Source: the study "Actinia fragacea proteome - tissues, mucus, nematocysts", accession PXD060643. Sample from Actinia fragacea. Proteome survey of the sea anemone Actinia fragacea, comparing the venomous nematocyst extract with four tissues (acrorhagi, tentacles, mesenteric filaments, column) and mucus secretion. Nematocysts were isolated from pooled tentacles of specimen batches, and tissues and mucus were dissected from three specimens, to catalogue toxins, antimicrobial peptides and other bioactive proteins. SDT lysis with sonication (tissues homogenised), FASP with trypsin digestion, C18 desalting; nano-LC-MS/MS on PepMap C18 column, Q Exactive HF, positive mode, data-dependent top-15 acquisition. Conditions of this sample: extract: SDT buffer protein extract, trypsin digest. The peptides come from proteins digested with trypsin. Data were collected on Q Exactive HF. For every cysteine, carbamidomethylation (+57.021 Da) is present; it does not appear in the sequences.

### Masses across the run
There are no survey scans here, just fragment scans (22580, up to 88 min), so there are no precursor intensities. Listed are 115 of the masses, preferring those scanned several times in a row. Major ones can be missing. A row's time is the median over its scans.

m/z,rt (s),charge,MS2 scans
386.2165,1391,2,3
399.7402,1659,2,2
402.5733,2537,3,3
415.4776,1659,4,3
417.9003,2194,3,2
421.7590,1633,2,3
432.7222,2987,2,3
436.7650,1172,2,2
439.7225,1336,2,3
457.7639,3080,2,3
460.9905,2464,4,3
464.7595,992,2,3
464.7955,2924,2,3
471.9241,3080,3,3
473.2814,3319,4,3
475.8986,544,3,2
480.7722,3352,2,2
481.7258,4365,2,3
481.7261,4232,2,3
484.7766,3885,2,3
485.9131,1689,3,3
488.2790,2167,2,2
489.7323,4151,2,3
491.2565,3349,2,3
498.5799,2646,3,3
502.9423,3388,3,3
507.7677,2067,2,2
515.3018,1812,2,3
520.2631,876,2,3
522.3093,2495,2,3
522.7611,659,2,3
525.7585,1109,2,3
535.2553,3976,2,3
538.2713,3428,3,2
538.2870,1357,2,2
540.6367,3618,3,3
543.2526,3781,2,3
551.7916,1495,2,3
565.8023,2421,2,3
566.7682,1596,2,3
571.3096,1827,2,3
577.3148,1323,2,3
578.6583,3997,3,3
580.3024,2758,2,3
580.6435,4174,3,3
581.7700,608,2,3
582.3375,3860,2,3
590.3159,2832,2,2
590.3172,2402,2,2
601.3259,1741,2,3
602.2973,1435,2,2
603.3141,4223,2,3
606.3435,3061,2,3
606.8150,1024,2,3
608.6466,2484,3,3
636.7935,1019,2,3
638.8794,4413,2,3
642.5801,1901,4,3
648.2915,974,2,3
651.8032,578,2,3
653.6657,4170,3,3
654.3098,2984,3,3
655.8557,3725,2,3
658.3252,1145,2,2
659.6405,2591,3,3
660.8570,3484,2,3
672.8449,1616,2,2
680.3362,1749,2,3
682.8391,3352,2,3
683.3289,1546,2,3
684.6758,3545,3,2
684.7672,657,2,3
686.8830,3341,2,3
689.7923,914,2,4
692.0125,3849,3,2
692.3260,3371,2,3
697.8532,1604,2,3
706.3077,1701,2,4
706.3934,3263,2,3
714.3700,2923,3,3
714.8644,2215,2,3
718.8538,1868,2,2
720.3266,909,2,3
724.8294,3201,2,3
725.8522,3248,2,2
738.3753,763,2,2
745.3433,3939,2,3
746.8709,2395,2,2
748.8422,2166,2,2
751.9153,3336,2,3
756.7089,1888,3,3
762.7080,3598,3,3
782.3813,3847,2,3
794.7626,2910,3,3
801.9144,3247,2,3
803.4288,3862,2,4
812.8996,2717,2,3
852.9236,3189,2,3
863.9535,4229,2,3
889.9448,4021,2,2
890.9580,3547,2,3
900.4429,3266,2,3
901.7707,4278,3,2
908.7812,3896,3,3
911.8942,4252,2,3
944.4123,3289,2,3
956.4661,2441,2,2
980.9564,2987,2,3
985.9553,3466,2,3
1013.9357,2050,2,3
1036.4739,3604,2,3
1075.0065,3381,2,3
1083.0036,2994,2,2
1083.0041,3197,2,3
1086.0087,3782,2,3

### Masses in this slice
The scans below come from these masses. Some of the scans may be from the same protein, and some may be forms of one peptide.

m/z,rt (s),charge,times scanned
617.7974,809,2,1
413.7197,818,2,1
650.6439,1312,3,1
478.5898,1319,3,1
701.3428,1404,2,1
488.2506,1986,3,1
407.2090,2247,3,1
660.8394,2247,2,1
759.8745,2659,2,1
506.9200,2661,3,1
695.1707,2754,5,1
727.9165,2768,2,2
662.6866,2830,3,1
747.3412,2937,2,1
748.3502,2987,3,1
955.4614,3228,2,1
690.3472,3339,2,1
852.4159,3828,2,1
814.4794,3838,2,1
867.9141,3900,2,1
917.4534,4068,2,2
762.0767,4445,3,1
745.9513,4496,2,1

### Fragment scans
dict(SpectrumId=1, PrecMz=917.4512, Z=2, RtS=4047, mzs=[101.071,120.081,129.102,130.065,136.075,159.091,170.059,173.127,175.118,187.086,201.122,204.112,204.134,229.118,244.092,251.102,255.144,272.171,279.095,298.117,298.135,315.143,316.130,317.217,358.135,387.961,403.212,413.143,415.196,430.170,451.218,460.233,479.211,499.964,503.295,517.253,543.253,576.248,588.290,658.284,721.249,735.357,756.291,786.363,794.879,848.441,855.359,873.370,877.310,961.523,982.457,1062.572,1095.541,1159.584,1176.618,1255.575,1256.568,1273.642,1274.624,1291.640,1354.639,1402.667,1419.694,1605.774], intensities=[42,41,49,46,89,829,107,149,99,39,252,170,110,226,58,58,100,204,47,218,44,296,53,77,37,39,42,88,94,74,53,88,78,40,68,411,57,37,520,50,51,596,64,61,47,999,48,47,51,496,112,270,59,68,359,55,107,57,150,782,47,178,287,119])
Candidates, best first:
1. VEWQDNTILFAGGMPR, probability 0.99
Protein: Lethal(2) giant larvae protein homolog 1-like isoform X1 (LOC116296285, A0A6P8I5D4, Actinia tenebrosa)
Assignments:
- 175.12: y1+
- 272.17: y2+
- 403.21: y3+
- 460.23: y4+
- 517.25: y5+
- 588.29: y6+
- 735.36: y7+
- 848.44: y8+
- 961.52: y9+
- 1062.57: y10+
- 1176.62: y11+
- 1291.64: y12+
- 1419.69: y13+
- 1605.77: y14+
- 229.12: b2+
- 415.20: b3+
- 543.25: b4+
- 658.28: b5+
- 873.37: b7+
- 255.14: y2-NH3+
- 1159.58: y11-NH3+
- 1274.62: y12-NH3+
- 1402.67: y13-NH3+
- 794.88: y14-NH3++
- 855.36: b7-H2O+
- 201.12: a2+
- 244.09: QD internal
- 298.12: EW-H2O internal
- 315.14: WQ internal
- 316.13: EW internal
- 358.14: QDN internal
- 430.17: WQD internal
- 101.07: Q immonium
- 120.08: F immonium
- 159.09: W immonium

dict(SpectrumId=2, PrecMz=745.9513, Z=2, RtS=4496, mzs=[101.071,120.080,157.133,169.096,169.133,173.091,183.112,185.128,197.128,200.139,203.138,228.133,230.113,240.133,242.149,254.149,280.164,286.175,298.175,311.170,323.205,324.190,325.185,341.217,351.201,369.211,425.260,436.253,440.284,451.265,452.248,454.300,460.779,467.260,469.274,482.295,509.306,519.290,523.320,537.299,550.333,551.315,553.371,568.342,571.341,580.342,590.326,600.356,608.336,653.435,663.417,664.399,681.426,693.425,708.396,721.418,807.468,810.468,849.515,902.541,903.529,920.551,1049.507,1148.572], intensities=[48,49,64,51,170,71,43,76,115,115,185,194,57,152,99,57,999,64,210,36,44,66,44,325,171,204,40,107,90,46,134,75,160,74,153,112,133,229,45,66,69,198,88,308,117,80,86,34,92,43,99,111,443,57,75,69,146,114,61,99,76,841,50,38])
Candidates, best first:
1. QVLQVIPAAPVTALA, probability 0.99
Protein: Lethal(2) giant larvae protein homolog 1-like isoform X1 (LOC116296285, A0A6P8I5D4, Actinia tenebrosa)
Assignments:
- 203.14: y2+
- 571.34: y6+
- 810.47: y9+
- 228.13: b2+
- 341.22: b3+
- 469.27: b4+
- 568.34: b5+
- 681.43: b6+
- 849.52: b8+
- 920.55: b9+
- 185.13: y2-H2O+
- 323.21: b3-H2O+
- 324.19: b3-NH3+
- 451.27: b4-H2O+
- 452.25: b4-NH3+
- 550.33: b5-H2O+
- 551.32: b5-NH3+
- 663.42: b6-H2O+
- 664.40: b6-NH3+
- 902.54: b9-H2O+
- 903.53: b9-NH3+
- 101.07: a1+
- 200.14: a2+
- 653.44: a6+
- 169.10: PA internal
- 169.13: PV-CO internal
- 173.09: TA internal
- 197.13: PV internal
- 240.13: PAA internal
- 242.15: LQ internal
- 280.16: PVT-H2O internal
- 286.18: TAL internal
- 298.18: PVT internal
- 369.21: APVT internal
- 436.25: PAAPV internal
- 440.28: VLQV internal
- 454.30: LQVI internal
- 482.30: PVTAL internal
- 537.30: PAAPVT internal

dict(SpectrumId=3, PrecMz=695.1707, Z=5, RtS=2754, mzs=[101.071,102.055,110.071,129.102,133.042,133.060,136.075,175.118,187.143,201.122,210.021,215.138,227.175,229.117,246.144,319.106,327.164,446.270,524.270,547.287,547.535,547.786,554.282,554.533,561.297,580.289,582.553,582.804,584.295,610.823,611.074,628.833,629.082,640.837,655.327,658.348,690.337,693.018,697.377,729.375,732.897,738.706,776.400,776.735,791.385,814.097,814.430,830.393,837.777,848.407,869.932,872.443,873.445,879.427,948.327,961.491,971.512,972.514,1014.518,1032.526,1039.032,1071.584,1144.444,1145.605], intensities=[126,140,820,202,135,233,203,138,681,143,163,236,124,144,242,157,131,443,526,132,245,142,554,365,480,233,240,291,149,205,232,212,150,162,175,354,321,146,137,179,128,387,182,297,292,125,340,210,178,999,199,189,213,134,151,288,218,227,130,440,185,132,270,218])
Candidates, best first:
1. TIEHGFPHKPSALAHDPQLHLLAIGTEDGTLR, probability 0.99
Protein: Lethal(2) giant larvae protein homolog 1-like isoform X1 (LOC116296285, A0A6P8I5D4, Actinia tenebrosa)
Assignments:
- 175.12: y1+
- 446.27: y4+
- 561.30: y5+
- 690.34: y6+
- 791.39: y7+
- 848.41: y8+
- 961.49: y9+
- 1032.53: y10+
- 1145.61: y11+
- 215.14: b2+
- 524.27: b9++
- 869.93: b16++
- 580.29: b16+++
- 655.33: b18+++
- 1039.03: b19++
- 693.02: b19+++
- 738.71: b20+++
- 776.40: b21+++
- 814.10: b22+++
- 837.78: b23+++
- 830.39: y8-H2O+
- 1014.52: y10-H2O+
- 187.14: a2+
- 227.18: LL internal
- 101.07: Q immonium
- 102.06: E immonium
- 110.07: H immonium
- 776.74: b21+++ isotope
- 814.43: b22+++ isotope

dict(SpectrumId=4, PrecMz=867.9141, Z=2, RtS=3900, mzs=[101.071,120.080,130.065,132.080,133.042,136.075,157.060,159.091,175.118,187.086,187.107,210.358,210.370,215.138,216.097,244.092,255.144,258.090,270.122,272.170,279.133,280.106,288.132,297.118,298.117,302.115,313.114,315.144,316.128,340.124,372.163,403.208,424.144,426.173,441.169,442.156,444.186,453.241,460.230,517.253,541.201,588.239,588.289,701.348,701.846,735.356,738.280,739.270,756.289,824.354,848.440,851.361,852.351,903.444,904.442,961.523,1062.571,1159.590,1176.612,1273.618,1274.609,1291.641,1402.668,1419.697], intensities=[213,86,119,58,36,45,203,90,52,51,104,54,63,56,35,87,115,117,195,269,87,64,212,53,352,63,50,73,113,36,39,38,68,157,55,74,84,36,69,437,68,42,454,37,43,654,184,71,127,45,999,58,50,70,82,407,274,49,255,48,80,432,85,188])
Against scan 1, this peptide measures about 99.07 Da lighter. The peaks in common include scan 1's y6+, y7+, y8+, y9+, y10+, y11+, y12+ and y13+. Moved by the same mass: that scan's b3+ to 316.13 (b2+ here), b4+ to 444.19 (b3+ here).
Candidates, best first:
1. EWQDNTILFAGGMPR, probability 0.99
Protein: Lethal(2) giant larvae protein homolog 1-like isoform X1 (LOC116296285, A0A6P8I5D4, Actinia tenebrosa)
Assignments:
- 175.12: y1+
- 272.17: y2+
- 403.21: y3+
- 460.23: y4+
- 517.25: y5+
- 588.29: y6+
- 735.36: y7+
- 848.44: y8+
- 961.52: y9+
- 1062.57: y10+
- 1176.61: y11+
- 1291.64: y12+
- 1419.70: y13+
- 316.13: b2+
- 444.19: b3+
- 255.14: y2-NH3+
- 1159.59: y11-NH3+
- 1273.62: y12-H2O+
- 1274.61: y12-NH3+
- 1402.67: y13-NH3+
- 701.35: y13-H2O++
- 298.12: b2-H2O+
- 426.17: b3-H2O+
- 541.20: b4-H2O+
- 756.29: b6-H2O+
- 288.13: a2+
- 215.14: TI internal
- 216.10: NT internal
- 244.09: QD internal
- 315.14: WQ internal
- 101.07: Q immonium
- 120.08: F immonium
- 159.09: W immonium
- 701.85: y13-H2O++ isotope

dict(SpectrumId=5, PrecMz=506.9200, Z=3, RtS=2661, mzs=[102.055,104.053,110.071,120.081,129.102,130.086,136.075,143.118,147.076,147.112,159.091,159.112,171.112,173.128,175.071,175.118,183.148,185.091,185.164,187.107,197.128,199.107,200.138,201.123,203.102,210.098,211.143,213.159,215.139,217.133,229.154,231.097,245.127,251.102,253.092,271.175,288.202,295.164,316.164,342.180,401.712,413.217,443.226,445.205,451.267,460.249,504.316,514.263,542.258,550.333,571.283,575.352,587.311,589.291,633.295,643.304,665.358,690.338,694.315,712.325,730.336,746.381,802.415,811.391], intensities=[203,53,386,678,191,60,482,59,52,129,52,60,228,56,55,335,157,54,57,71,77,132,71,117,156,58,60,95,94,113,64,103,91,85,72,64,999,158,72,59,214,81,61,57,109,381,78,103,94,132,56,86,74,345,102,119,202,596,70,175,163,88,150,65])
Candidates, best first:
1. TPPFAESVTEGDIR, probability 0.99
Protein: Dihydrolipoyllysine-residue succinyltransferase component of 2-oxoglutarate dehydrogenase complex, mitochondrial (LOC116303830, A0A6P8ISU4, Actinia tenebrosa)
Assignments:
- 175.12: y1+
- 288.20: y2+
- 460.25: y4+
- 589.29: y5+
- 690.34: y6+
- 199.11: b2+
- 443.23: b4+
- 514.26: b5+
- 643.30: b6+
- 730.34: b7+
- 271.18: y2-NH3+
- 571.28: y5-H2O+
- 712.33: b7-H2O+
- 811.39: b8-H2O+
- 171.11: a2+
- 159.11: SV-CO internal
- 173.13: VT-CO internal
- 187.11: SV internal
- 201.12: VT internal
- 203.10: TE-CO internal
- 217.13: PF-CO internal
- 231.10: TE internal
- 245.13: PF internal
- 316.16: PFA internal
- 342.18: PPF internal
- 413.22: PPFA internal
- 445.21: PFAE internal
- 542.26: PPFAE internal
- 102.06: E immonium
- 120.08: F immonium

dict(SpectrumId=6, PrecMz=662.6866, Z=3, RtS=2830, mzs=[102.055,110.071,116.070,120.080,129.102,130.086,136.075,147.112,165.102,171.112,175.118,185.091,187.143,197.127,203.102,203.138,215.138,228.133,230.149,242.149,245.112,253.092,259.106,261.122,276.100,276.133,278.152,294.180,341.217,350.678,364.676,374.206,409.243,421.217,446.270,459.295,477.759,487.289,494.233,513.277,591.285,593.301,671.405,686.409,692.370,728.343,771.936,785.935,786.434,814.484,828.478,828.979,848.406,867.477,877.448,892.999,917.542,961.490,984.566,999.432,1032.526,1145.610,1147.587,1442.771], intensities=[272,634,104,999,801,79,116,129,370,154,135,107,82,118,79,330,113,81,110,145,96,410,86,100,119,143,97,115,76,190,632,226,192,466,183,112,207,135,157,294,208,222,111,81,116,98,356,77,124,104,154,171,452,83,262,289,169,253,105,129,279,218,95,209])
Compared with scan 3, the neutral mass is about 1485.78 Da lighter. Recurring here: that scan's y1+, y4+, y8+, y9+, y10+ and y11+.
Candidates, best first:
1. HDPQLHLLAIGTEDGTLR, probability 0.99
Protein: Lethal(2) giant larvae protein homolog 1-like isoform X1 (LOC116296285, A0A6P8I5D4, Actinia tenebrosa)
Assignments:
- 175.12: y1+
- 446.27: y4+
- 848.41: y8+
- 961.49: y9+
- 1032.53: y10+
- 1145.61: y11+
- 867.48: y16++
- 253.09: b2+
- 591.29: b5+
- 728.34: b6+
- 364.68: b6++
- 421.22: b7++
- 477.76: b8++
- 513.28: b9++
- 242.15: AIG internal
- 102.06: E immonium
- 110.07: H immonium

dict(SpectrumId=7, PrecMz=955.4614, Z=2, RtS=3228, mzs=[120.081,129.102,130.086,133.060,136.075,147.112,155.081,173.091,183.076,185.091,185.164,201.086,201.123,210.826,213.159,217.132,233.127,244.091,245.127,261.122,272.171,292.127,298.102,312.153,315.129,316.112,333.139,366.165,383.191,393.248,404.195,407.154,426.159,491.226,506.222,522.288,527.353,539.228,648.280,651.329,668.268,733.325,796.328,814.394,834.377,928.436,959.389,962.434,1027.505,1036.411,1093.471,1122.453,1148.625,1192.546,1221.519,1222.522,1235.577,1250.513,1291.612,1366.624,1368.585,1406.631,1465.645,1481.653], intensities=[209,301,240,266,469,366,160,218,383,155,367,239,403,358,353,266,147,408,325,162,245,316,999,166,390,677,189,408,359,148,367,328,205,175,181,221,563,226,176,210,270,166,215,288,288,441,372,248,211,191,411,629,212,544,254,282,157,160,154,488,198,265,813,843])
Candidates, best first:
1. VIYQDVVMQSVEEENK, probability 0.99
Protein: Lethal(2) giant larvae protein homolog 1-like isoform X1 (LOC116296285, A0A6P8I5D4, Actinia tenebrosa)
Assignments:
- 147.11: y1+
- 648.28: y5+
- 834.38: y7+
- 962.43: y8+
- 1093.47: y9+
- 1192.55: y10+
- 1291.61: y11+
- 1406.63: y12+
- 213.16: b2+
- 129.10: y1-H2O+
- 130.09: y1-NH3+
- 185.16: a2+
- 136.08: Y immonium

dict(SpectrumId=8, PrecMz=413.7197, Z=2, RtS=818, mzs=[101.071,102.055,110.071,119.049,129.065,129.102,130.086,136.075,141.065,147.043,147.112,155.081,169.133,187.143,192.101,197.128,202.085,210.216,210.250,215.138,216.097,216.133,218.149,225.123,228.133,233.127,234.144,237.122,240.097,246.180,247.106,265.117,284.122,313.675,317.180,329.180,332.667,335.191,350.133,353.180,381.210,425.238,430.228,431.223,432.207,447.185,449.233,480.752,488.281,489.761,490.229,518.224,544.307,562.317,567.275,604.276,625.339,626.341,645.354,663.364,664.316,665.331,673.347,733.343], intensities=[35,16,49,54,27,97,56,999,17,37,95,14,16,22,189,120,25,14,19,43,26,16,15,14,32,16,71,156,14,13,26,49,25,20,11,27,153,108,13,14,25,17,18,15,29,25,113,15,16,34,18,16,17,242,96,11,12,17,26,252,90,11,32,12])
Candidates, best first:
1. YTLNTSK, probability 0.99
Protein: Lethal(2) giant larvae protein homolog 1-like isoform X1 (LOC116296285, A0A6P8I5D4, Actinia tenebrosa)
Assignments:
- 147.11: y1+
- 234.14: y2+
- 335.19: y3+
- 449.23: y4+
- 225.12: y4++
- 562.32: y5+
- 663.36: y6+
- 265.12: b2+
- 129.10: y1-H2O+
- 130.09: y1-NH3+
- 216.13: y2-H2O+
- 317.18: y3-H2O+
- 431.22: y4-H2O+
- 432.21: y4-NH3+
- 544.31: y5-H2O+
- 645.35: y6-H2O+
- 247.11: b2-H2O+
- 237.12: a2+
- 187.14: TL-CO internal
- 197.13: TL-H2O internal
- 215.14: TL internal
- 216.10: NT internal
- 228.13: LN internal
- 329.18: TLN internal
- 430.23: TLNT internal
- 136.08: Y immonium

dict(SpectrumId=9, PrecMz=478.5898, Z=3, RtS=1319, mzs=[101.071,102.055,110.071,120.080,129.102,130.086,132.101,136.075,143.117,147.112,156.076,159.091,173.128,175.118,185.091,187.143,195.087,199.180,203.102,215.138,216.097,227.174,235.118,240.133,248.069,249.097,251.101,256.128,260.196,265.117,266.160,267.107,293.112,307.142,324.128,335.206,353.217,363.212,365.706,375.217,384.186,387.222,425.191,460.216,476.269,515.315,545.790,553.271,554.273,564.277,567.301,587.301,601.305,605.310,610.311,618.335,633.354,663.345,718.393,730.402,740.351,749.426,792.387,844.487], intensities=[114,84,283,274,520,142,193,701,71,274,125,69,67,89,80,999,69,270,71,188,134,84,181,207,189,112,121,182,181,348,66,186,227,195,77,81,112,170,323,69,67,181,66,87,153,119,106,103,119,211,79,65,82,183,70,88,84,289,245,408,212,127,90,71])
Candidates, best first:
1. TIEHGFPHKPSAL, probability 0.90
Protein: Lethal(2) giant larvae protein homolog 1-like isoform X1 (LOC116296285, A0A6P8I5D4, Actinia tenebrosa)
Assignments:
- 132.10: y1+
- 387.22: y4+
- 515.32: y5+
- 749.43: y7+
- 375.22: y7++
- 545.79: y10++
- 610.31: y11++
- 215.14: b2+
- 601.31: y11-H2O++
- 564.28: b10-NH3++
- 187.14: a2+
- 256.13: PSA internal
- 324.13: EHG internal
- 363.21: PHK internal
- 618.34: PHKPSA internal
- 102.06: E immonium
- 110.07: H immonium
- 120.08: F immonium

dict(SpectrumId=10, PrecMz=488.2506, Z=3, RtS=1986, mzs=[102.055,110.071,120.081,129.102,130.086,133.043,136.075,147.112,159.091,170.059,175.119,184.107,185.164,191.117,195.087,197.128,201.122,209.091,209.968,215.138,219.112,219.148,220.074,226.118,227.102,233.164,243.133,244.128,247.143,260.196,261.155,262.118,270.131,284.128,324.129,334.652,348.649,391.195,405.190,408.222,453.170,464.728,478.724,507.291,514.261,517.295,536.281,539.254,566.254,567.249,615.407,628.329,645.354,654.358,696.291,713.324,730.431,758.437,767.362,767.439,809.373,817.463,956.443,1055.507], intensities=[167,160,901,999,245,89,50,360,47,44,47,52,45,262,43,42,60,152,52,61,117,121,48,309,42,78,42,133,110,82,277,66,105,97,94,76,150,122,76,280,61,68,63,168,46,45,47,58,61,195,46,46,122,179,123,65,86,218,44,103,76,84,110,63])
Candidates, best first:
1. DKEGHELFVFNK, probability 0.99
Protein: Lethal(2) giant larvae protein homolog 1-like isoform X1 (LOC116296285, A0A6P8I5D4, Actinia tenebrosa)
Assignments:
- 147.11: y1+
- 261.16: y2+
- 408.22: y3+
- 507.29: y4+
- 654.36: y5+
- 767.44: y6+
- 244.13: b2+
- 567.25: b5+
- 284.13: b5++
- 696.29: b6+
- 348.65: b6++
- 809.37: b7+
- 405.19: b7++
- 956.44: b8+
- 478.72: b8++
- 1055.51: b9+
- 129.10: y1-H2O+
- 130.09: y1-NH3+
- 391.20: y3-NH3+
- 226.12: b2-H2O+
- 227.10: b2-NH3+
- 539.25: a5+
- 195.09: GH internal
- 215.14: EL-CO internal
- 219.15: FV-CO internal
- 243.13: EL internal
- 247.14: FV internal
- 262.12: FN internal
- 324.13: EGH internal
- 453.17: EGHE internal
- 102.06: E immonium
- 110.07: H immonium
- 120.08: F immonium

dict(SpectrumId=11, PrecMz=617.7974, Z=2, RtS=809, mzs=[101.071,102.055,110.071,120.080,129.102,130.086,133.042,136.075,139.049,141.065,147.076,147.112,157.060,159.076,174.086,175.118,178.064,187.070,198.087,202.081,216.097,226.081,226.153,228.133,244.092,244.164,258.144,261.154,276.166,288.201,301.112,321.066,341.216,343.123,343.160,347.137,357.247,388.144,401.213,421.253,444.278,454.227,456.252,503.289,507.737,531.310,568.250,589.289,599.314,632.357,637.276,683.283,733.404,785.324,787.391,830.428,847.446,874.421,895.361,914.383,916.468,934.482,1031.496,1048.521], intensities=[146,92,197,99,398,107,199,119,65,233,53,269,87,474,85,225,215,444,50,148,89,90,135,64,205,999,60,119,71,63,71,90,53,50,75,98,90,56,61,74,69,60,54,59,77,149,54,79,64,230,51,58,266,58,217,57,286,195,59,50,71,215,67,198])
Candidates, best first:
1. GENSNTTSSLPK, probability 0.99
Protein: Ran-binding protein 3-like isoform X1 (LOC116290936, A0A6P8HMP9, Actinia tenebrosa)
Assignments:
- 147.11: y1+
- 244.16: y2+
- 357.25: y3+
- 444.28: y4+
- 531.31: y5+
- 632.36: y6+
- 733.40: y7+
- 847.45: y8+
- 934.48: y9+
- 1048.52: y10+
- 589.29: y11++
- 187.07: b2+
- 301.11: b3+
- 388.14: b4+
- 129.10: y1-H2O+
- 130.09: y1-NH3+
- 226.15: y2-H2O+
- 830.43: y8-NH3+
- 916.47: y9-H2O+
- 1031.50: y10-NH3+
- 159.08: a2+
- 174.09: NS-CO internal
- 198.09: NT-H2O internal
- 202.08: NS internal
- 216.10: NT internal
- 226.08: EN-H2O internal
- 244.09: EN internal
- 102.06: E immonium

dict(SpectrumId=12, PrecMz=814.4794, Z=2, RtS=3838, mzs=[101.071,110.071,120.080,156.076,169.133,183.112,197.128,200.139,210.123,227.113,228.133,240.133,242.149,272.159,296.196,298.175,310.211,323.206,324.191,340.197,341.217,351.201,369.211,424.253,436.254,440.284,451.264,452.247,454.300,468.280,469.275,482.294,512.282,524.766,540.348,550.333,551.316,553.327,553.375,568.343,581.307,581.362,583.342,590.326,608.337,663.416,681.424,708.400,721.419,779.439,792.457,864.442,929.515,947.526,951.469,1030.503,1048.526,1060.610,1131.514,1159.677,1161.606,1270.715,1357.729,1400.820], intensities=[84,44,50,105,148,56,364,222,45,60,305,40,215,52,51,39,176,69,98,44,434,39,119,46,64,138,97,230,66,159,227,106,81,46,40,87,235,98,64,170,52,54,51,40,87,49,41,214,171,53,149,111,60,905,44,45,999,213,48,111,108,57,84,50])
Relative to scan 2, the neutral mass is about 137.06 Da heavier. The peaks in common include that scan's b2+, b3+, b4+, b5+ and b6+. Moved by the same mass: that scan's y2+ to 340.20 (y3+ here), y6+ to 708.40 (y7+ here), y9+ to 947.53 (y10+ here).
Candidates, best first:
1. QVLQVIPAAPVTALAH, probability 0.99
Protein: Lethal(2) giant larvae protein homolog 1-like isoform X1 (LOC116296285, A0A6P8I5D4, Actinia tenebrosa)
Assignments:
- 156.08: y1+
- 227.11: y2+
- 340.20: y3+
- 512.28: y5+
- 708.40: y7+
- 779.44: y8+
- 947.53: y10+
- 1060.61: y11+
- 1159.68: y12+
- 1400.82: y14+
- 228.13: b2+
- 341.22: b3+
- 469.28: b4+
- 568.34: b5+
- 681.42: b6+
- 929.52: y10-H2O+
- 1270.72: y13-NH3+
- 210.12: b2-H2O+
- 323.21: b3-H2O+
- 324.19: b3-NH3+
- 451.26: b4-H2O+
- 452.25: b4-NH3+
- 550.33: b5-H2O+
- 551.32: b5-NH3+
- 663.42: b6-H2O+
- 101.07: a1+
- 200.14: a2+
- 540.35: a5+
- 169.13: PV-CO internal
- 197.13: PV internal
- 240.13: PAA internal
- 242.15: LQ internal
- 272.16: VTA internal
- 298.18: PVT internal
- 310.21: VIP internal
- 369.21: APVT internal
- 436.25: PAAPV internal
- 440.28: VLQV internal
- 454.30: LQVI internal
- 482.29: PVTAL internal
- 110.07: H immonium

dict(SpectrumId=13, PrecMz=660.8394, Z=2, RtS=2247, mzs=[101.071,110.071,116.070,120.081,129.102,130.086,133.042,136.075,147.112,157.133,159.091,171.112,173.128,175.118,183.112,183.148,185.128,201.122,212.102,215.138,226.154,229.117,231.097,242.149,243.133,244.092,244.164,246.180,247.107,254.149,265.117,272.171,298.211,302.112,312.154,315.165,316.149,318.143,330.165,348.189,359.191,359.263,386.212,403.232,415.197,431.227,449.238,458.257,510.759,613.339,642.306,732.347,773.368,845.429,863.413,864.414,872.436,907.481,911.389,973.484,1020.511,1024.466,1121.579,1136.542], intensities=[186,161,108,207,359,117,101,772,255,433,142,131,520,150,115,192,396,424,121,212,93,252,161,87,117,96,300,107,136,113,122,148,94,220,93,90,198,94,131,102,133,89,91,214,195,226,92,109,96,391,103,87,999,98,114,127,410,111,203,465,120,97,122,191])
Candidates, best first:
1. ALYTVCGGINPR, probability 0.99
Protein: Malic enzyme (LOC116304475, A0A6P8ISW7, Actinia tenebrosa)
Assignments:
- 175.12: y1+
- 272.17: y2+
- 386.21: y3+
- 613.34: y6+
- 773.37: y7+
- 872.44: y8+
- 973.48: y9+
- 1136.54: y10+
- 185.13: b2+
- 348.19: b3+
- 449.24: b4+
- 431.23: b4-H2O+
- 157.13: a2+
- 133.04: C(cam) immonium
- 136.08: Y immonium

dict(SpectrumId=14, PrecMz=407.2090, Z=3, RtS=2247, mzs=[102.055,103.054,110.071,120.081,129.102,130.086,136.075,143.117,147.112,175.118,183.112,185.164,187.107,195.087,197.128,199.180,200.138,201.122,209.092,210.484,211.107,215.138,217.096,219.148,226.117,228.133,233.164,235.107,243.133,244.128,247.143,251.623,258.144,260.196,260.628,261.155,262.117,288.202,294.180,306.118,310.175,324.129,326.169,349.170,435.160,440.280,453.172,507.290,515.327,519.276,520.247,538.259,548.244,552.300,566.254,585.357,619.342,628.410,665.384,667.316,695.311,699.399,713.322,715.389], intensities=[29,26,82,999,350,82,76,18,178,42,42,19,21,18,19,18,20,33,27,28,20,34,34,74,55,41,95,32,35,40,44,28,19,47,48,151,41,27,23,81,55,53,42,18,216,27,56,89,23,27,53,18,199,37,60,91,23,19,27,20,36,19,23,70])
Against scan 10, this peptide measures about 243.12 Da lighter. Recurring here: scan 10's y1+, y2+ and y4+. Moved by the same mass: scan 10's b5+ to 324.13 (b3+ here), b6+ to 453.17 (b4+ here), b7+ to 566.25 (b5+ here), b8+ to 713.32 (b6+ here).
Candidates, best first:
1. EGHELFVFNK, probability 0.99
Protein: Lethal(2) giant larvae protein homolog 1-like isoform X1 (LOC116296285, A0A6P8I5D4, Actinia tenebrosa)
Assignments:
- 147.11: y1+
- 261.16: y2+
- 507.29: y4+
- 324.13: b3+
- 453.17: b4+
- 566.25: b5+
- 713.32: b6+
- 129.10: y1-H2O+
- 130.09: y1-NH3+
- 244.13: y2-NH3+
- 306.12: b3-H2O+
- 435.16: b4-H2O+
- 548.24: b5-H2O+
- 695.31: b6-H2O+
- 102.06: a1+
- 538.26: a5+
- 195.09: GH internal
- 215.14: EL-CO internal
- 219.15: FV-CO internal
- 243.13: EL internal
- 247.14: FV internal
- 262.12: FN internal
- 110.07: H immonium
- 120.08: F immonium

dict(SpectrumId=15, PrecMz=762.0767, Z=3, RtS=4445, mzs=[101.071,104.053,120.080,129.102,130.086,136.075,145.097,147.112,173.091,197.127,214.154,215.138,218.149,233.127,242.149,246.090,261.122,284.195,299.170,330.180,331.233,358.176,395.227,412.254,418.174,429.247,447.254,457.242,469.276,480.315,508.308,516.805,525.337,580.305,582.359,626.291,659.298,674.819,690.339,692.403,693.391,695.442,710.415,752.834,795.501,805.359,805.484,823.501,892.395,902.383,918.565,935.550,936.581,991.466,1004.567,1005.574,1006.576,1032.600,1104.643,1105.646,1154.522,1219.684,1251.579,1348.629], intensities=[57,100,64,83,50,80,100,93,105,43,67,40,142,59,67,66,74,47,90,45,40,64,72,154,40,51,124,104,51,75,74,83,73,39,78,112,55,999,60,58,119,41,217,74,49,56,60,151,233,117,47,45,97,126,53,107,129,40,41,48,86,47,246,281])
Candidates, best first:
1. QILGIQGLLPPYVSDQDTQAK, probability 0.98
Protein: Malic enzyme (LOC116304475, A0A6P8ISW7, Actinia tenebrosa)
Assignments:
- 147.11: y1+
- 218.15: y2+
- 447.25: y4+
- 690.34: y6+
- 805.36: y7+
- 892.40: y8+
- 991.47: y9+
- 1154.52: y10+
- 1251.58: y11+
- 626.29: y11++
- 1348.63: y12+
- 674.82: y12++
- 242.15: b2+
- 412.25: b4+
- 525.34: b5+
- 710.42: b7+
- 823.50: b8+
- 936.58: b9+
- 129.10: y1-H2O+
- 130.09: y1-NH3+
- 429.25: y4-H2O+
- 395.23: b4-NH3+
- 508.31: b5-NH3+
- 692.40: b7-H2O+
- 693.39: b7-NH3+
- 805.48: b8-H2O+
- 918.57: b9-H2O+
- 101.07: a1+
- 214.15: a2+
- 795.50: a8+
- 233.13: PY-CO internal
- 261.12: PY internal
- 284.20: ILG internal
- 299.17: GIQ internal
- 358.18: PPY internal
- 457.24: PPYV internal
- 659.30: PPYVSD internal
- 136.08: Y immonium

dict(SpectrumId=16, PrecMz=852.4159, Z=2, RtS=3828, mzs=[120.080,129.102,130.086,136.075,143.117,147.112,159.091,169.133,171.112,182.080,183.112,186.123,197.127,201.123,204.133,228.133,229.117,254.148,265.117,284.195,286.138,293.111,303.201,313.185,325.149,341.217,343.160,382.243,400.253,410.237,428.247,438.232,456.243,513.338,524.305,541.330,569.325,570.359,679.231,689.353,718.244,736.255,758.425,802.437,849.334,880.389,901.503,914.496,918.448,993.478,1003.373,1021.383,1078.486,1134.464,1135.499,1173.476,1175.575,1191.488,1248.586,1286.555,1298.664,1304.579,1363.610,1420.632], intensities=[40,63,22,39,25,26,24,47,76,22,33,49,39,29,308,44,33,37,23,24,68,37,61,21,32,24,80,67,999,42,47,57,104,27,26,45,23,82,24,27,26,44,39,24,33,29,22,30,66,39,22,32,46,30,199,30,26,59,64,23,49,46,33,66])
Candidates, best first:
1. LGLGDLGCCGMGIPVGK, probability 0.99
Protein: Malic enzyme (LOC116304475, A0A6P8ISW7, Actinia tenebrosa)
Assignments:
- 147.11: y1+
- 204.13: y2+
- 303.20: y3+
- 400.25: y4+
- 513.34: y5+
- 570.36: y6+
- 758.43: y8+
- 918.45: y9+
- 1078.49: y10+
- 1135.50: y11+
- 1248.59: y12+
- 1363.61: y13+
- 1420.63: y14+
- 171.11: b2+
- 284.20: b3+
- 341.22: b4+
- 456.24: b5+
- 569.33: b6+
- 1134.46: b11+
- 1191.49: b12+
- 1304.58: b13+
- 129.10: y1-H2O+
- 130.09: y1-NH3+
- 186.12: y2-H2O+
- 382.24: y4-H2O+
- 438.23: b5-H2O+
- 1173.48: b12-H2O+
- 1286.56: b13-H2O+
- 143.12: a2+
- 428.25: a5+
- 541.33: a6+
- 169.13: PV-CO internal
- 197.13: PV internal
- 201.12: DL-CO internal
- 228.13: GLG internal
- 229.12: DL internal
- 254.15: PVG internal
- 286.14: LGD internal
- 343.16: GLGD internal

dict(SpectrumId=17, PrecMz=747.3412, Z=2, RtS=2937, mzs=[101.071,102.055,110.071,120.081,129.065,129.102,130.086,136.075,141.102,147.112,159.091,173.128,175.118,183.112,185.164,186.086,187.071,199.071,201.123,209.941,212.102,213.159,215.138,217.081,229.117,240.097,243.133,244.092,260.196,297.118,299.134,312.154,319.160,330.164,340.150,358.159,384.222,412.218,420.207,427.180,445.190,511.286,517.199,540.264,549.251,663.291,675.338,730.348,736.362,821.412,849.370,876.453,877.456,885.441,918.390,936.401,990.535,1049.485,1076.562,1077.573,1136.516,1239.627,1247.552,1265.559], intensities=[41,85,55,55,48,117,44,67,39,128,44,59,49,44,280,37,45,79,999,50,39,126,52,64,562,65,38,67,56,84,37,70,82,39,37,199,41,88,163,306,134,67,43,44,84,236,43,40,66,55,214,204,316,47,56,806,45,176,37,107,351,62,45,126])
Candidates, best first:
1. DLESISWNETGDK, probability 0.99
Protein: Lethal(2) giant larvae protein homolog 1-like isoform X1 (LOC116296285, A0A6P8I5D4, Actinia tenebrosa)
Assignments:
- 147.11: y1+
- 319.16: y3+
- 420.21: y4+
- 549.25: y5+
- 663.29: y6+
- 849.37: y7+
- 936.40: y8+
- 1049.49: y9+
- 1136.52: y10+
- 1265.56: y11+
- 229.12: b2+
- 358.16: b3+
- 445.19: b4+
- 129.10: y1-H2O+
- 130.09: y1-NH3+
- 918.39: y8-H2O+
- 1247.55: y11-H2O+
- 340.15: b3-H2O+
- 427.18: b4-H2O+
- 540.26: b5-H2O+
- 201.12: a2+
- 330.16: a3+
- 199.07: ES-H2O internal
- 215.14: LE-CO internal
- 217.08: ES internal
- 243.13: LE internal
- 244.09: NE internal
- 517.20: SWNE internal
- 102.06: E immonium
- 159.09: W immonium

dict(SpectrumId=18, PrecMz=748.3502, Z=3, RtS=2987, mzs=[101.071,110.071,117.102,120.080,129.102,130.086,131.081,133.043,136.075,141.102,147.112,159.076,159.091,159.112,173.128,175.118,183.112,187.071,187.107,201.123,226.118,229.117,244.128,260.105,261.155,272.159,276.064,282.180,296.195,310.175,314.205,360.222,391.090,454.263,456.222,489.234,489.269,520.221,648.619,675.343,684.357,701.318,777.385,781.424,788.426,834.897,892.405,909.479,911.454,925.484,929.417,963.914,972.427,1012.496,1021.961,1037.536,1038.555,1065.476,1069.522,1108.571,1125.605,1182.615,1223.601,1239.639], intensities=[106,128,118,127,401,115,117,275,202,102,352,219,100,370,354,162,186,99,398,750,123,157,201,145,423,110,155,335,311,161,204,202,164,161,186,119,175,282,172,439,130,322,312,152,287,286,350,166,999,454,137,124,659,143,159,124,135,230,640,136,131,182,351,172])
Candidates, best first:
1. ISVCDDGEQNSIHLWEVNK, probability 0.99
Protein: Lethal(2) giant larvae protein homolog 1-like isoform X1 (LOC116296285, A0A6P8I5D4, Actinia tenebrosa)
Assignments:
- 147.11: y1+
- 261.16: y2+
- 131.08: y2++
- 360.22: y3+
- 489.27: y4+
- 675.34: y5+
- 788.43: y6+
- 925.48: y7+
- 1125.61: y9+
- 1239.64: y10+
- 684.36: y11++
- 777.39: y13++
- 834.90: y14++
- 892.41: y15++
- 972.43: y16++
- 648.62: y16+++
- 1021.96: y17++
- 1065.48: y18++
- 201.12: b2+
- 129.10: y1-H2O+
- 130.09: y1-NH3+
- 244.13: y2-NH3+
- 1108.57: y9-NH3+
- 963.91: y16-NH3++
- 183.11: b2-H2O+
- 282.18: b3-H2O+
- 173.13: a2+
- 159.08: GE-CO internal
- 159.11: SV-CO internal
- 187.07: GE internal
- 187.11: SV internal
- 229.12: EV internal
- 260.11: VC internal
- 276.06: CD internal
- 391.09: CDD internal
- 101.07: Q immonium
- 110.07: H immonium
- 133.04: C(cam) immonium
- 159.09: W immonium

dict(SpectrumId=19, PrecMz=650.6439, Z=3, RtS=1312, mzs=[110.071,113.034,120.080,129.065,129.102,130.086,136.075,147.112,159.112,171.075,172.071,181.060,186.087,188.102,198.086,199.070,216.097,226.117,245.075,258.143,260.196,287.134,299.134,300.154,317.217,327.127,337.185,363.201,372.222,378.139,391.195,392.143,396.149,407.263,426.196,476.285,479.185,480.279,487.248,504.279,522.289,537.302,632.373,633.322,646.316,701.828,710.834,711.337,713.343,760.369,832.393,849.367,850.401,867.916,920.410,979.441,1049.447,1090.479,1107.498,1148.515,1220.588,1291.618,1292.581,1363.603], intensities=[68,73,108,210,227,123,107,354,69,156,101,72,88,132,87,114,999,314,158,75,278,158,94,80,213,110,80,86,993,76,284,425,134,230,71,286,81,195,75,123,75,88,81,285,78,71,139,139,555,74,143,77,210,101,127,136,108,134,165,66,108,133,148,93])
Candidates, best first:
1. TNAGSVEAIQEHPEDPQK, probability 0.99
Protein: Lethal(2) giant larvae protein homolog 1-like isoform X1 (LOC116296285, A0A6P8I5D4, Actinia tenebrosa)
Assignments:
- 147.11: y1+
- 372.22: y3+
- 487.25: y4+
- 713.34: y6+
- 850.40: y7+
- 979.44: y8+
- 1107.50: y9+
- 1220.59: y10+
- 1291.62: y11+
- 646.32: y11++
- 710.83: y12++
- 760.37: y13++
- 832.39: y15++
- 867.92: y16++
- 216.10: b2+
- 287.13: b3+
- 129.10: y1-H2O+
- 130.09: y1-NH3+
- 258.14: y2-NH3+
- 1090.48: y9-NH3+
- 701.83: y12-H2O++
- 198.09: b2-H2O+
- 199.07: b2-NH3+
- 327.13: b4-NH3+
- 188.10: a2+
- 129.07: AG internal
- 186.09: NA internal
- 226.12: PQ internal
- 245.08: ED internal
- 300.15: VEA internal
- 479.19: HPED internal
- 110.07: H immonium
- 711.34: y12++ isotope

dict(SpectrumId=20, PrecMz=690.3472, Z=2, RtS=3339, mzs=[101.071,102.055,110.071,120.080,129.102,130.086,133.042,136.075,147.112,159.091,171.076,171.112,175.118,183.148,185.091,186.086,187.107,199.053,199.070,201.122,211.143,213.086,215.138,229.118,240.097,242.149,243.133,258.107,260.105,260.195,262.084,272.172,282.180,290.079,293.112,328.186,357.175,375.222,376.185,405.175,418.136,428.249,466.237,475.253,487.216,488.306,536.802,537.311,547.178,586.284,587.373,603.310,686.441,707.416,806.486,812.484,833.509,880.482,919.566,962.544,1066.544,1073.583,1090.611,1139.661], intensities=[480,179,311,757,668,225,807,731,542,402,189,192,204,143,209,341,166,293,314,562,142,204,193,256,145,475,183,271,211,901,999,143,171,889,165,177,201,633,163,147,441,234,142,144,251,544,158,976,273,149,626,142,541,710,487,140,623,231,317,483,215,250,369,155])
Candidates, best first:
1. CEQEFVVIDLK, probability 0.99
Protein: Lethal(2) giant larvae protein homolog 1-like isoform X1 (LOC116296285, A0A6P8I5D4, Actinia tenebrosa)
Assignments:
- 147.11: y1+
- 260.20: y2+
- 375.22: y3+
- 488.31: y4+
- 587.37: y5+
- 686.44: y6+
- 833.51: y7+
- 962.54: y8+
- 1090.61: y9+
- 290.08: b2+
- 418.14: b3+
- 547.18: b4+
- 129.10: y1-H2O+
- 130.09: y1-NH3+
- 1073.58: y9-NH3+
- 536.80: y9-H2O++
- 133.04: a1+
- 262.08: a2+
- 201.12: ID-CO internal
- 229.12: ID internal
- 240.10: EQ-H2O internal
- 258.11: EQ internal
- 328.19: VID internal
- 376.19: EFV internal
- 405.18: QEF internal
- 475.25: EFVV internal
- 101.07: Q immonium
- 102.06: E immonium
- 120.08: F immonium

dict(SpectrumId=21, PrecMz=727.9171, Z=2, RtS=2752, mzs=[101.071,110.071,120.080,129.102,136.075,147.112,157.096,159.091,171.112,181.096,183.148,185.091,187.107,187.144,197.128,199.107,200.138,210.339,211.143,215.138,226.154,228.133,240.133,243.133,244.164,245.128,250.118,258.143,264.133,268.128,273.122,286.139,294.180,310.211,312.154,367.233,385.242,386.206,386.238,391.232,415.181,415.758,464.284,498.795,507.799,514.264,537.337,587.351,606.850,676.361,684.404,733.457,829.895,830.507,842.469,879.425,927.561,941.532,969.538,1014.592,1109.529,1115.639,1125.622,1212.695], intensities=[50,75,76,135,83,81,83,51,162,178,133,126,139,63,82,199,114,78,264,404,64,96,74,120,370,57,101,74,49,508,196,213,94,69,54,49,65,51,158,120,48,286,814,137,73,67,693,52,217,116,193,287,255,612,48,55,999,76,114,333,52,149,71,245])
Candidates, best first:
1. EIPTSPPPVPPVPK, probability 0.99
Protein: Dihydrolipoyllysine-residue succinyltransferase component of 2-oxoglutarate dehydrogenase complex, mitochondrial (LOC116303830, A0A6P8ISU4, Actinia tenebrosa)
Assignments:
- 147.11: y1+
- 244.16: y2+
- 537.34: y5+
- 733.46: y7+
- 367.23: y7++
- 830.51: y8+
- 415.76: y8++
- 927.56: y9+
- 464.28: y9++
- 1014.59: y10+
- 507.80: y10++
- 1115.64: y11+
- 1212.70: y12+
- 606.85: y12++
- 243.13: b2+
- 129.10: y1-H2O+
- 226.15: y2-H2O+
- 498.80: y10-H2O++
- 215.14: a2+
- 157.10: SP-CO internal
- 171.11: PT-CO internal
- 181.10: PT-H2O internal
- 183.15: IP-CO internal
- 185.09: SP internal
- 197.13: PV internal
- 199.11: PT internal
- 211.14: IP internal
- 268.13: PTS-H2O internal
- 286.14: PTS internal
- 294.18: PPV internal
- 391.23: PPPV internal
- 587.35: PPVPPV internal

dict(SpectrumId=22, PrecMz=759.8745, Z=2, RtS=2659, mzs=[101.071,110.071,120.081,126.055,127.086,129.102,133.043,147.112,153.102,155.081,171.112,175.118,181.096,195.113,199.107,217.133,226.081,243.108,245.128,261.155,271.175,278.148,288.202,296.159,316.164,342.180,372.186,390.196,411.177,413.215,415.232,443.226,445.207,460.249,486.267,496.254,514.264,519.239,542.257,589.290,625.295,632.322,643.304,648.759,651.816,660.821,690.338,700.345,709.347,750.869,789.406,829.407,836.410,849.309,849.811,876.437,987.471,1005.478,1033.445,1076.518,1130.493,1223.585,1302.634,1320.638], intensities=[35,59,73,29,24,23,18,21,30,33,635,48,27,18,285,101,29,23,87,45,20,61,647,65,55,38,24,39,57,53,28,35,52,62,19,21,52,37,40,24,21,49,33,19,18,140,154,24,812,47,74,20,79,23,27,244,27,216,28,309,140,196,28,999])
The same neutral mass as scan 5, in a different charge state and at about the same time. The peaks in common include scan 5's b4+, b5+, b6+, y1+, y2+, y4+, y5+ and y6+.
Candidates, best first:
1. TPPFAESVTEGDIR, probability 0.99
Protein: Dihydrolipoyllysine-residue succinyltransferase component of 2-oxoglutarate dehydrogenase complex, mitochondrial (LOC116303830, A0A6P8ISU4, Actinia tenebrosa)
Assignments:
- 175.12: y1+
- 288.20: y2+
- 460.25: y4+
- 589.29: y5+
- 690.34: y6+
- 789.41: y7+
- 876.44: y8+
- 1005.48: y9+
- 1076.52: y10+
- 1223.59: y11+
- 1320.64: y12+
- 660.82: y12++
- 709.35: y13++
- 199.11: b2+
- 296.16: b3+
- 443.23: b4+
- 514.26: b5+
- 643.30: b6+
- 829.41: b8+
- 271.18: y2-NH3+
- 987.47: y9-H2O+
- 1302.63: y12-H2O+
- 651.82: y12-H2O++
- 700.35: y13-H2O++
- 181.10: b2-H2O+
- 278.15: b3-H2O+
- 496.25: b5-H2O+
- 625.30: b6-H2O+
- 171.11: a2+
- 415.23: a4+
- 486.27: a5+
- 750.87: parent-H2O++
- 195.11: PP internal
- 217.13: PF-CO internal
- 245.13: PF internal
- 316.16: PFA internal
- 342.18: PPF internal
- 413.22: PPFA internal
- 445.21: PFAE internal
- 542.26: PPFAE internal
- 120.08: F immonium
Likely also present: SWHPDHFTCAGCGDSLQNQGFIEEGGK/4 at m/z 759.32, with y1+ 147.11, y3+ 261.16, y4+ 390.20, b3+ 411.18, y5+ 519.24, y6+ 632.32, y8+ 836.41

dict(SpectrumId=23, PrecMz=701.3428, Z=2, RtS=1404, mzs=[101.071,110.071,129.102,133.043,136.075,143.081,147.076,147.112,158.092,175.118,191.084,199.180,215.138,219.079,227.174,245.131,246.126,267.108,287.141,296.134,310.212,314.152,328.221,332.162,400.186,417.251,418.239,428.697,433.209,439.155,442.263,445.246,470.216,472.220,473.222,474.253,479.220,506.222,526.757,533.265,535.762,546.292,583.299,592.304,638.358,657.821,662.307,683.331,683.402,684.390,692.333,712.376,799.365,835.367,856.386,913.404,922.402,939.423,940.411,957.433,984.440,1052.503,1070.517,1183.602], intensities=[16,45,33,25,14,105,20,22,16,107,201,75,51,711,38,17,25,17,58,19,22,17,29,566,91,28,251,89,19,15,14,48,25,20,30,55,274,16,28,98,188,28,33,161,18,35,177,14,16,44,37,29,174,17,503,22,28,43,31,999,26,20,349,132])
Candidates, best first:
1. SMLITGHEDGSVR, probability 0.99
Protein: Lethal(2) giant larvae protein homolog 1-like isoform X1 (LOC116296285, A0A6P8I5D4, Actinia tenebrosa)
Assignments:
- 175.12: y1+
- 418.24: y4+
- 533.27: y5+
- 662.31: y6+
- 799.37: y7+
- 400.19: y7++
- 856.39: y8+
- 428.70: y8++
- 957.43: y9+
- 479.22: y9++
- 1070.52: y10+
- 535.76: y10++
- 1183.60: y11+
- 592.30: y11++
- 657.82: y12++
- 219.08: b2+
- 332.16: b3+
- 445.25: b4+
- 546.29: b5+
- 984.44: b9+
- 158.09: y1-NH3+
- 939.42: y9-H2O+
- 940.41: y9-NH3+
- 470.22: y9-H2O++
- 1052.50: y10-H2O+
- 526.76: y10-H2O++
- 583.30: y11-H2O++
- 314.15: b3-H2O+
- 191.08: a2+
- 417.25: a4+
- 692.33: parent-H2O++
- 199.18: LI-CO internal
- 215.14: IT internal
- 227.17: LI internal
- 245.13: ML internal
- 267.11: HE internal
- 296.13: TGH internal
- 310.21: LIT-H2O internal
- 328.22: LIT internal
- 439.16: GHED internal
- 110.07: H immonium

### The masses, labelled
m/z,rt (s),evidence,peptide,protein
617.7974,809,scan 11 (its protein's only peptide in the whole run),GENSNTTSSLPK,Ran-binding protein 3-like isoform X1 (A0A6P8HMP9) (rests on one peptide)
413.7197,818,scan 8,YTLNTSK,Lethal(2) giant larvae protein homolog 1-like isoform X1 (A0A6P8I5D4)
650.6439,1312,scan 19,TNAGSVEAIQEHPEDPQK,Lethal(2) giant larvae protein homolog 1-like isoform X1 (A0A6P8I5D4)
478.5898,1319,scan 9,TIEHGFPHKPSAL,Lethal(2) giant larvae protein homolog 1-like isoform X1 (A0A6P8I5D4)
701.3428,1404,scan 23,SMLITGHEDGSVR,Lethal(2) giant larvae protein homolog 1-like isoform X1 (A0A6P8I5D4)
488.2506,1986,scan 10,DKEGHELFVFNK,Lethal(2) giant larvae protein homolog 1-like isoform X1 (A0A6P8I5D4)
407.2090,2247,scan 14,EGHELFVFNK,Lethal(2) giant larvae protein homolog 1-like isoform X1 (A0A6P8I5D4)
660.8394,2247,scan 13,ALYTVCGGINPR,Malic enzyme (A0A6P8ISW7)
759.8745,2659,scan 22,TPPFAESVTEGDIR,"Dihydrolipoyllysine-residue succinyltransferase component of 2-oxoglutarate dehydrogenase complex, mitochondrial (A0A6P8ISU4)"
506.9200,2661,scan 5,TPPFAESVTEGDIR,"Dihydrolipoyllysine-residue succinyltransferase component of 2-oxoglutarate dehydrogenase complex, mitochondrial (A0A6P8ISU4)"
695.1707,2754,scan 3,TIEHGFPHKPSALAHDPQLHLLAIGTEDGTLR,Lethal(2) giant larvae protein homolog 1-like isoform X1 (A0A6P8I5D4)
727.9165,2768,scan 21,EIPTSPPPVPPVPK,"Dihydrolipoyllysine-residue succinyltransferase component of 2-oxoglutarate dehydrogenase complex, mitochondrial (A0A6P8ISU4)"
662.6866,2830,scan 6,HDPQLHLLAIGTEDGTLR,Lethal(2) giant larvae protein homolog 1-like isoform X1 (A0A6P8I5D4)
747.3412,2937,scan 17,DLESISWNETGDK,Lethal(2) giant larvae protein homolog 1-like isoform X1 (A0A6P8I5D4)
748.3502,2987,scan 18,ISVCDDGEQNSIHLWEVNK,Lethal(2) giant larvae protein homolog 1-like isoform X1 (A0A6P8I5D4)
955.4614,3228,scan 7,VIYQDVVMQSVEEENK,Lethal(2) giant larvae protein homolog 1-like isoform X1 (A0A6P8I5D4)
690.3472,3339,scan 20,CEQEFVVIDLK,Lethal(2) giant larvae protein homolog 1-like isoform X1 (A0A6P8I5D4)
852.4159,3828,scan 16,LGLGDLGCCGMGIPVGK,Malic enzyme (A0A6P8ISW7)
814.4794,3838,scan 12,QVLQVIPAAPVTALAH,Lethal(2) giant larvae protein homolog 1-like isoform X1 (A0A6P8I5D4)
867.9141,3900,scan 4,EWQDNTILFAGGMPR,Lethal(2) giant larvae protein homolog 1-like isoform X1 (A0A6P8I5D4)
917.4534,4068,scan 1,VEWQDNTILFAGGMPR,Lethal(2) giant larvae protein homolog 1-like isoform X1 (A0A6P8I5D4)
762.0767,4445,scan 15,QILGIQGLLPPYVSDQDTQAK,Malic enzyme (A0A6P8ISW7)
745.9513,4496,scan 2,QVLQVIPAAPVTALA,Lethal(2) giant larvae protein homolog 1-like isoform X1 (A0A6P8I5D4)

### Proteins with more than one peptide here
- Scans 1, 2, 3, 4, 6, 7, 8, 9, 10, 12, 14, 17, 18, 19, 20 and 23: 16 peptides of Lethal(2) giant larvae protein homolog 1-like isoform X1 (LOC116296285, A0A6P8I5D4, Actinia tenebrosa). These scans cover residues 19-62, 94-112, 169-202, 231-243, 283-298, 347-357, 429-441, 454-460 and 575-590 of its 1192 residues.
- Scans 5, 21 and 22: 2 peptides of Dihydrolipoyllysine-residue succinyltransferase component of 2-oxoglutarate dehydrogenase complex, mitochondrial (LOC116303830, A0A6P8ISU4, Actinia tenebrosa). These scans cover residues 90-103 and 202-215 of its 478 residues.
- Scans 13, 15 and 16: 3 peptides of Malic enzyme (LOC116304475, A0A6P8ISW7, Actinia tenebrosa). These scans cover residues 83-103, 204-220 and 222-233 of its 616 residues.